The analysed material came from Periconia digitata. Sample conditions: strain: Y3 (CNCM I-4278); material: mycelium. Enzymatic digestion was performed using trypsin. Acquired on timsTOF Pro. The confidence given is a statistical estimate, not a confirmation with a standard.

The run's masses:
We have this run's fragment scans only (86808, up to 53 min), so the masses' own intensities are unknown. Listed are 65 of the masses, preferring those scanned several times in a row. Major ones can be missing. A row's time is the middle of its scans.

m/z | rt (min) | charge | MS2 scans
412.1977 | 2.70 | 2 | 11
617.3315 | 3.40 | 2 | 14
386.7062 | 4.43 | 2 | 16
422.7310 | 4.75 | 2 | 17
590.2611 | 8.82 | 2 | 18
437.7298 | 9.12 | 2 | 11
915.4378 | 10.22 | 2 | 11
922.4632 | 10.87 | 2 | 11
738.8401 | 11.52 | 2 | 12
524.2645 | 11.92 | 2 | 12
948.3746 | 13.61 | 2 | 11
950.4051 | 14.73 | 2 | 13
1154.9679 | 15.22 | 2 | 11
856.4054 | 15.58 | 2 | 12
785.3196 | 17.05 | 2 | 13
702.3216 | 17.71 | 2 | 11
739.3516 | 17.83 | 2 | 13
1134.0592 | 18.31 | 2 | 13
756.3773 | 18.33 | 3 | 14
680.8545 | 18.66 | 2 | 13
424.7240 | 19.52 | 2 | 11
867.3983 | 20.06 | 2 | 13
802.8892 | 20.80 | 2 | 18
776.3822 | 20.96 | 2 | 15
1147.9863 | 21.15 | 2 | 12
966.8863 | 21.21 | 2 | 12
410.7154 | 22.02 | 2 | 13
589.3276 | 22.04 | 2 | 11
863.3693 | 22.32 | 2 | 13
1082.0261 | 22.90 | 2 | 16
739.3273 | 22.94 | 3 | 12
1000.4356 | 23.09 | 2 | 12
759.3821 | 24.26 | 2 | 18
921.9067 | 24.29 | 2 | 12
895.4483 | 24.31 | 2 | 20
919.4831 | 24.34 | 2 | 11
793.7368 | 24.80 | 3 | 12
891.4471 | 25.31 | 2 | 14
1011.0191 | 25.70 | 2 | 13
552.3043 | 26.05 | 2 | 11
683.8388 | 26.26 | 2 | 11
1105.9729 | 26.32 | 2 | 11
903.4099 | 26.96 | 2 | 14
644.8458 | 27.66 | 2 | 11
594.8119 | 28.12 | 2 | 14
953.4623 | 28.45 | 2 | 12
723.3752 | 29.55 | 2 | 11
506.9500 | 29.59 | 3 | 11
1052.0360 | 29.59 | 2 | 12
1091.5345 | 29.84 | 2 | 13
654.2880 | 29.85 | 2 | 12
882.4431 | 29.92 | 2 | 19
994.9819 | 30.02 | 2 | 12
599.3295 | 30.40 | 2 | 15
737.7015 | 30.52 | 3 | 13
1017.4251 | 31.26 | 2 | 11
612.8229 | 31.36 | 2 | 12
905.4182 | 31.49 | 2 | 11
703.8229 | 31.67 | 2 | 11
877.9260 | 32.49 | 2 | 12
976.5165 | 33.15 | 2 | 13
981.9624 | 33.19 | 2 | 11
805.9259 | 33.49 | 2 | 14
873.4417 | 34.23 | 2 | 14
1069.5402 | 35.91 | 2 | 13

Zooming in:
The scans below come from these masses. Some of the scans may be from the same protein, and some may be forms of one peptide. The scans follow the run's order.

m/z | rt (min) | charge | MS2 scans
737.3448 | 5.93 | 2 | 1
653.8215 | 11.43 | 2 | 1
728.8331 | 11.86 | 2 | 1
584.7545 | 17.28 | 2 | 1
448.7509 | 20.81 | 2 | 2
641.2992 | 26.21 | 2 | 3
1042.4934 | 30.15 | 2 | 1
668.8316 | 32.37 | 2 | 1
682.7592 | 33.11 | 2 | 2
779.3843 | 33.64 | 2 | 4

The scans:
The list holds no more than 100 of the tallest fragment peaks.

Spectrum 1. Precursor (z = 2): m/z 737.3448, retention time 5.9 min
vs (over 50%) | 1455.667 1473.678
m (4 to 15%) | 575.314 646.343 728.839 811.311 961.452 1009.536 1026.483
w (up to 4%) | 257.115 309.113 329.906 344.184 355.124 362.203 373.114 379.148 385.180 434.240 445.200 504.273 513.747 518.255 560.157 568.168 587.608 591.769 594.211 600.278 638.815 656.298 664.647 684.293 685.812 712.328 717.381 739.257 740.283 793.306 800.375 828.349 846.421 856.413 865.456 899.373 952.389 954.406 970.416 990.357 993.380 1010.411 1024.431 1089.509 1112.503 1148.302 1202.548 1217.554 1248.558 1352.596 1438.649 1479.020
Possible sequences:
* QQQQDEAAAAATNK [high]
From: NEDD8-conjugating enzyme UBC12 (PDIGIT_LOCUS3282, A0A9W4XFS0)
Ion assignments:
* 362.203 = y3
* 504.273 = y5
* 575.314 = y6
* 646.343 = y7
* 717.381 = y8
* 846.421 = y9
* 961.452 = y10
* 1089.509 = y11
* 1217.554 = y12
* 385.180 = b3
* 828.349 = b7
* 899.373 = b8
* 970.416 = b9
* 1112.503 = b11
* 344.184 = y3-H2O
* 600.278 = y12-H2O^2+
* 740.283 = b6-NH3
* 811.311 = b7-NH3
* 952.389 = b9-H2O
* 1024.431 = b10-NH3
* 728.839 = p-NH3^2+
* 1473.678 = p

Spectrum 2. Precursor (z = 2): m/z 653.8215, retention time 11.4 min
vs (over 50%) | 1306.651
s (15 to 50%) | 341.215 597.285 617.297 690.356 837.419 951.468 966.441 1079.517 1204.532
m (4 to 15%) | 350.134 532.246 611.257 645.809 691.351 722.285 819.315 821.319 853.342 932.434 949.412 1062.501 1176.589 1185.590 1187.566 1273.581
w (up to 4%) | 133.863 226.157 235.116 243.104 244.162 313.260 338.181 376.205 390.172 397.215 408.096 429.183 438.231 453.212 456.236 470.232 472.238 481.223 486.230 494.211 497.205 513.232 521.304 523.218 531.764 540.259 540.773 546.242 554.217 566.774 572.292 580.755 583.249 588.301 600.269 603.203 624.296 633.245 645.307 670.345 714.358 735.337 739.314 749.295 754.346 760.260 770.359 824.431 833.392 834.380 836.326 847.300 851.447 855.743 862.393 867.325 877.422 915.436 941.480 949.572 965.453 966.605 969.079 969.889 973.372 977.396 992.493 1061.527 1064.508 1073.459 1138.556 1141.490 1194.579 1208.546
Possible sequences:
* INQNFPHDPPK [high]
From: NEDD8-conjugating enzyme UBC12 (PDIGIT_LOCUS3282, A0A9W4XFS0)
Ion assignments:
* 244.162 = y2
* 341.215 = y3
* 456.236 = y4
* 690.356 = y6
* 837.419 = y7
* 951.468 = y8
* 1079.517 = y9
* 540.259 = y9^2+
* 597.285 = y10^2+
* 470.232 = b4
* 617.297 = b5
* 714.358 = b6
* 966.441 = b8
* 532.246 = b9^2+
* 438.231 = y4-H2O
* 1061.527 = y9-H2O
* 1062.501 = y9-NH3
* 338.181 = b3-H2O
* 453.212 = b4-NH3
* 600.269 = b5-NH3
* 833.392 = b7-H2O
* 834.380 = b7-NH3
* 949.412 = b8-NH3
* 645.307 = p-NH3^2+
* 1306.651 = p
* 235.116 = int. PH
* 390.172 = int. QNF

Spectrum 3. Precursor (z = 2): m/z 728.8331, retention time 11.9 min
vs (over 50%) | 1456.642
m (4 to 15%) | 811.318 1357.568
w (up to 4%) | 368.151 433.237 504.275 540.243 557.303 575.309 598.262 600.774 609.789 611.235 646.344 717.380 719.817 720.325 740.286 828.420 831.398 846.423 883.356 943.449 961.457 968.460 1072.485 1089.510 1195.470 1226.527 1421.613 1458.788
Relative to scan 1, this peptide measures about 17.02 Da lighter. Shared peaks include that scan's y5, y6, y7, y8, y9, y10 and y11. Moved by the same mass: that scan's b3 to 368.151, b7 to 811.318.
Possible sequences:
* [-17.0265]-QQQQDEAAAAATNK [high]
From: NEDD8-conjugating enzyme UBC12 (PDIGIT_LOCUS3282, A0A9W4XFS0)
Ion assignments:
* 433.237 = y4
* 504.275 = y5
* 575.309 = y6
* 646.344 = y7
* 717.380 = y8
* 846.423 = y9
* 961.457 = y10
* 1089.510 = y11
* 368.151 = b3
* 611.235 = b5
* 740.286 = b6
* 811.318 = b7
* 557.303 = y6-H2O
* 828.420 = y9-H2O
* 943.449 = y10-H2O
* 1072.485 = y11-NH3
* 600.774 = y12-NH3^2+
* 719.817 = p-H2O^2+
* 720.325 = p-NH3^2+

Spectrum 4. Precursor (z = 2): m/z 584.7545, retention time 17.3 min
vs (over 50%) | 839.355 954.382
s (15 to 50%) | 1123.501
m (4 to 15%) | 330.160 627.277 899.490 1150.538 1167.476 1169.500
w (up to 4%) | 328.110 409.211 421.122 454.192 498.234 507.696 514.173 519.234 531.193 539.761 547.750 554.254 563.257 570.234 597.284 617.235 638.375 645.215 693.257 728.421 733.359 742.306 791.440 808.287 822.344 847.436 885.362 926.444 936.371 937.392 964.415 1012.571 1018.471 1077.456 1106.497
Possible sequences:
* TIDPDEGMYK [high]
From: NEDD8-conjugating enzyme UBC12 (PDIGIT_LOCUS3282, A0A9W4XFS0)
Ion assignments:
* 498.234 = y4
* 627.277 = y5
* 742.306 = y6
* 839.355 = y7
* 954.382 = y8
* 330.160 = b3
* 936.371 = y8-H2O
* 328.110 = int. DPD

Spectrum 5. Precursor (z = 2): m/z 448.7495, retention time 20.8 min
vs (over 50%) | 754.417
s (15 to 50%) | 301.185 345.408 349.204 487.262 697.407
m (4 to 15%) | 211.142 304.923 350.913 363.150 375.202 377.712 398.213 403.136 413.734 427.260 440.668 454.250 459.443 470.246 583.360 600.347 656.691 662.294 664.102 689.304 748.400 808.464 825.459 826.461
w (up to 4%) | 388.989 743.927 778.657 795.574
Possible sequences:
* AAGPLWPGK [high]
From: Trafficking protein particle complex subunit (PDIGIT_LOCUS14162, A0A9W4USE0)
Ion assignments:
* 301.185 = y3
* 487.262 = y4
* 600.347 = y5
* 697.407 = y6
* 349.204 = y6^2+
* 754.417 = y7
* 377.712 = y7^2+
* 825.459 = y8
* 470.246 = y4-NH3
* 211.142 = int. PL

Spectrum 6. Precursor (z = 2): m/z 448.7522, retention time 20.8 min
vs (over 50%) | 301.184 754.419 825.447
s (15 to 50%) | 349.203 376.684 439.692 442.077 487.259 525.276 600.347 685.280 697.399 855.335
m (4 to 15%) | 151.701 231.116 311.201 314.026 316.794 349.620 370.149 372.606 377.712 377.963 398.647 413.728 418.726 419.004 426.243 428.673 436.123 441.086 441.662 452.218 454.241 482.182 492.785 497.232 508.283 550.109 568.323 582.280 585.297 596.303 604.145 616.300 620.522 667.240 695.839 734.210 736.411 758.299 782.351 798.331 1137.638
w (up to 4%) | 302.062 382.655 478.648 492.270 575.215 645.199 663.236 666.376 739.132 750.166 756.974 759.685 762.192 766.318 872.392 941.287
Same precursor as scan 5 and at about the same time. Shared peaks include scan 5's y3, y4, y5, y6, y6^2+, y7, y7^2+ and y8.
Possible sequences:
* AAGPLWPGK [high]
From: Trafficking protein particle complex subunit (PDIGIT_LOCUS14162, A0A9W4USE0)
Ion assignments:
* 301.184 = y3
* 487.259 = y4
* 600.347 = y5
* 697.399 = y6
* 349.203 = y6^2+
* 754.419 = y7
* 377.712 = y7^2+
* 825.447 = y8
* 454.241 = int. GPLW

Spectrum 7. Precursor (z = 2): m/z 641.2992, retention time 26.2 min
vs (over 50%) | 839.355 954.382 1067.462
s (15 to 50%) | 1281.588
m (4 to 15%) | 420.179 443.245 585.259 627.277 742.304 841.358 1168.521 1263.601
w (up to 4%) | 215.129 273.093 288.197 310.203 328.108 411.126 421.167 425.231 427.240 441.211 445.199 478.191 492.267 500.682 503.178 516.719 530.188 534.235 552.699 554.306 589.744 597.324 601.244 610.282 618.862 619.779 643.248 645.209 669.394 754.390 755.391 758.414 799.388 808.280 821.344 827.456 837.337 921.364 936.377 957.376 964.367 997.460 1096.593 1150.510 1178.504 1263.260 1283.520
Relative to scan 4, the neutral mass is about 113.09 Da heavier. Recurring here: scan 4's y5, y6, y7 and y8. Shifted by that mass: scan 4's b3 to 443.245 (b4 here).
Possible sequences:
* LTIDPDEGMYK [high]
From: NEDD8-conjugating enzyme UBC12 (PDIGIT_LOCUS3282, A0A9W4XFS0)
Ion assignments:
* 441.211 = y3
* 627.277 = y5
* 742.304 = y6
* 839.355 = y7
* 420.179 = y7^2+
* 954.382 = y8
* 1067.462 = y9
* 534.235 = y9^2+
* 1168.521 = y10
* 443.245 = b4
* 821.344 = y7-H2O
* 936.377 = y8-H2O
* 1150.510 = y10-H2O
* 425.231 = b4-H2O
* 1281.588 = p
* 530.188 = int. PDEGM

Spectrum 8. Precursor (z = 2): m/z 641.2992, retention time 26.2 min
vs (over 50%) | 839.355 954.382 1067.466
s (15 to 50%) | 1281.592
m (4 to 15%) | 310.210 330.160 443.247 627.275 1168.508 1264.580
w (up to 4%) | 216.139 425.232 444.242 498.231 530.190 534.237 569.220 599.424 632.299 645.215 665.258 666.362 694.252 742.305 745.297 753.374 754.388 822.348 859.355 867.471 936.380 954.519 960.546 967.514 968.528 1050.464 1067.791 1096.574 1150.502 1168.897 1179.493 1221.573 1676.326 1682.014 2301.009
Same precursor as scan 7 and at about the same time. Recurring here: that scan's b4, y5, y6, y7, y8, y9, y9^2+ and y10.
Possible sequences:
* LTIDPDEGMYK [high]
From: NEDD8-conjugating enzyme UBC12 (PDIGIT_LOCUS3282, A0A9W4XFS0)
Ion assignments:
* 498.231 = y4
* 627.275 = y5
* 742.305 = y6
* 839.355 = y7
* 954.382 = y8
* 1067.466 = y9
* 534.237 = y9^2+
* 1168.508 = y10
* 443.247 = b4
* 936.380 = y8-H2O
* 1150.502 = y10-H2O
* 310.210 = b3-H2O
* 425.232 = b4-H2O
* 632.299 = p-H2O^2+
* 1281.592 = p
* 530.190 = int. PDEGM

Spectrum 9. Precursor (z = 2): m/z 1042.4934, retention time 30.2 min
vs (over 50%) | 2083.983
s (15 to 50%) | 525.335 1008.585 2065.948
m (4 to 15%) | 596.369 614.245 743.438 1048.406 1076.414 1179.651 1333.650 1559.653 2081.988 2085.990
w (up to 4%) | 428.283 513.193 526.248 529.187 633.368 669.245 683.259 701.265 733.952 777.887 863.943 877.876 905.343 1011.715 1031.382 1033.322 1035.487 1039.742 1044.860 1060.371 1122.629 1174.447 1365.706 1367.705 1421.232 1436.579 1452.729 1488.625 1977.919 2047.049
Possible sequences:
* DENATTSGEGNPPAFAPPALK [fairly high]
From: Glutathione S-transferase (PDIGIT_LOCUS3944, A0A9W4UAY0)
Ion assignments:
* 428.283 = y4
* 525.335 = y5
* 596.369 = y6
* 743.438 = y7
* 1008.585 = y10
* 1122.629 = y11
* 1179.651 = y12
* 1365.706 = y14
* 1452.729 = y15
* 905.343 = b9
* 1076.414 = b11
* 1488.625 = b15
* 1559.653 = b16
* 513.193 = b5-H2O
* 614.245 = b6-H2O
* 701.265 = b7-H2O
* 1048.406 = a11
* 2083.983 = p

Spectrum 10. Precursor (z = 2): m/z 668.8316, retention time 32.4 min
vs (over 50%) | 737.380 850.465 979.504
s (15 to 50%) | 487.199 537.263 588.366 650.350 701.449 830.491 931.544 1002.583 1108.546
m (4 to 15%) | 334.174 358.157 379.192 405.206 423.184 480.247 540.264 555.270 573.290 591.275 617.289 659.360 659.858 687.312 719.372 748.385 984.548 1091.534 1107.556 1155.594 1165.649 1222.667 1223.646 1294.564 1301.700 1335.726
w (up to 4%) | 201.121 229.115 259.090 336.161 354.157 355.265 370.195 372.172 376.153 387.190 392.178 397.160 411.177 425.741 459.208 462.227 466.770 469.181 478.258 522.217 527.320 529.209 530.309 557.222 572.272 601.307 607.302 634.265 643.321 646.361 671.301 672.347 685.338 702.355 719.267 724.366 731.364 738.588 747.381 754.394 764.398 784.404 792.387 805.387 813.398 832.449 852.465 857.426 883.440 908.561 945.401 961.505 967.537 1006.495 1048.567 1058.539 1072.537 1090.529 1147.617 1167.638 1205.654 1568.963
Possible sequences:
* DLEELSLGTTMK [high]
From: NEDD8-conjugating enzyme UBC12 (PDIGIT_LOCUS3282, A0A9W4XFS0)
Ion assignments:
* 379.192 = y3
* 480.247 = y4
* 537.263 = y5
* 650.350 = y6
* 737.380 = y7
* 850.465 = y8
* 425.741 = y8^2+
* 979.504 = y9
* 1108.546 = y10
* 229.115 = b2
* 358.157 = b3
* 487.199 = b4
* 687.312 = b6
* 857.426 = b8
* 462.227 = y4-H2O
* 719.372 = y7-H2O
* 832.449 = y8-H2O
* 961.505 = y9-H2O
* 1090.529 = y10-H2O
* 1091.534 = y10-NH3
* 469.181 = b4-H2O
* 201.121 = a2
* 459.208 = a4
* 259.090 = int. EE
* 372.172 = int. LEE
Likely co-fragmented peptide: LGYATELGASLIK (2+), giving b3 334.174, y6 588.366, y7 701.449, b7 748.385, y8 830.491, y9 931.544

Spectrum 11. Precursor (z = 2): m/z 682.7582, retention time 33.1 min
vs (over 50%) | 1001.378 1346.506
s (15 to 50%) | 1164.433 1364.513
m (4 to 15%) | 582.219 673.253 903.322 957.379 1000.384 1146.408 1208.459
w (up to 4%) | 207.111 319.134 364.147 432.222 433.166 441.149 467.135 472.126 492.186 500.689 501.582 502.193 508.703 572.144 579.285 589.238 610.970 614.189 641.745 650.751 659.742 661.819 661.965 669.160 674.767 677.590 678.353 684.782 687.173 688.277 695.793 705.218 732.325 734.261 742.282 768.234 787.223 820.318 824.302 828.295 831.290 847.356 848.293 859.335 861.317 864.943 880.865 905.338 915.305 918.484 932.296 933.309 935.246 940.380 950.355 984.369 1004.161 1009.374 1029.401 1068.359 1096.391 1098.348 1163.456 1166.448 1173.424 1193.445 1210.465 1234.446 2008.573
Possible sequences: none found

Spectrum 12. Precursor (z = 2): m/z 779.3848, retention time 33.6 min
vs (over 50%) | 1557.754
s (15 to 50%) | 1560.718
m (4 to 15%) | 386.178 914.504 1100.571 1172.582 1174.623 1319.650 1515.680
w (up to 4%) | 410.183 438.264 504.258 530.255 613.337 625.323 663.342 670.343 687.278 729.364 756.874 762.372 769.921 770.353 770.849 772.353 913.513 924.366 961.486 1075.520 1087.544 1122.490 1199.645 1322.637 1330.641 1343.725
Possible sequences:
* THFPNPDDILNFK [fairly high]
From: NEDD8-conjugating enzyme UBC12 (PDIGIT_LOCUS3282, A0A9W4XFS0)
Ion assignments:
* 961.486 = y8
* 1172.582 = y10
* 1319.650 = y11
* 386.178 = b3

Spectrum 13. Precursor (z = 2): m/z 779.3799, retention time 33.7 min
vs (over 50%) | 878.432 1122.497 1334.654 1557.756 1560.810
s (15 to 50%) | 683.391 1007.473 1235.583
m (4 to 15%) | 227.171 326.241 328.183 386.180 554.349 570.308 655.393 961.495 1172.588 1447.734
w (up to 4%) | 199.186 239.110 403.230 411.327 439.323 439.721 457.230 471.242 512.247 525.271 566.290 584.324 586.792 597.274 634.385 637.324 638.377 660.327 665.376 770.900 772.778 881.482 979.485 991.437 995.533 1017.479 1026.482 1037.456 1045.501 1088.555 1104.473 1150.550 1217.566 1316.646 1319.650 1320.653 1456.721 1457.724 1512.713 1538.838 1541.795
The same precursor as scan 12 and at about the same time. The peaks in common include that scan's b3, y8, y10 and y11.
Possible sequences:
* THFPNPDDILNFK [fairly high]
From: NEDD8-conjugating enzyme UBC12 (PDIGIT_LOCUS3282, A0A9W4XFS0)
Ion assignments:
* 634.385 = y5
* 961.495 = y8
* 1172.588 = y10
* 586.792 = y10^2+
* 1319.650 = y11
* 660.327 = y11^2+
* 1456.721 = y12
* 239.110 = b2
* 386.180 = b3
* 597.274 = b5
* 1037.456 = b9
* 1150.550 = b10
* 1557.756 = p
* 1320.653 = y11 isotope
* 1457.724 = y12 isotope

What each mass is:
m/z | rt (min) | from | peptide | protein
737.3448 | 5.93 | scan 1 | QQQQDEAAAAATNK | NEDD8-conjugating enzyme UBC12 (A0A9W4XFS0)
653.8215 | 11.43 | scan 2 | INQNFPHDPPK | NEDD8-conjugating enzyme UBC12 (A0A9W4XFS0)
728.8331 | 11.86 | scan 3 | [-17.0265]-QQQQDEAAAAATNK | NEDD8-conjugating enzyme UBC12 (A0A9W4XFS0)
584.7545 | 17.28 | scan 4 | TIDPDEGMYK | NEDD8-conjugating enzyme UBC12 (A0A9W4XFS0)
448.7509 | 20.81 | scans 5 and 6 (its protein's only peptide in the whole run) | AAGPLWPGK | Trafficking protein particle complex subunit (A0A9W4USE0) (rests on one peptide)
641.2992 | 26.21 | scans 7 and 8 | LTIDPDEGMYK | NEDD8-conjugating enzyme UBC12 (A0A9W4XFS0)
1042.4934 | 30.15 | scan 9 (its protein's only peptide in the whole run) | DENATTSGEGNPPAFAPPALK | Glutathione S-transferase (A0A9W4UAY0) (rests on one peptide)
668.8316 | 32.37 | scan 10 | DLEELSLGTTMK | NEDD8-conjugating enzyme UBC12 (A0A9W4XFS0)
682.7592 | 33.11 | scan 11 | not assigned | -
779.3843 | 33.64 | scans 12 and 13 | THFPNPDDILNFK | NEDD8-conjugating enzyme UBC12 (A0A9W4XFS0)

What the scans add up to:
- Scans 1, 2, 3, 4, 7, 8, 10, 12 and 13: 6 peptides of NEDD8-conjugating enzyme UBC12 (PDIGIT_LOCUS3282, A0A9W4XFS0). These scans cover residues 97-110, 124-159 and 169-179 of its 270 residues.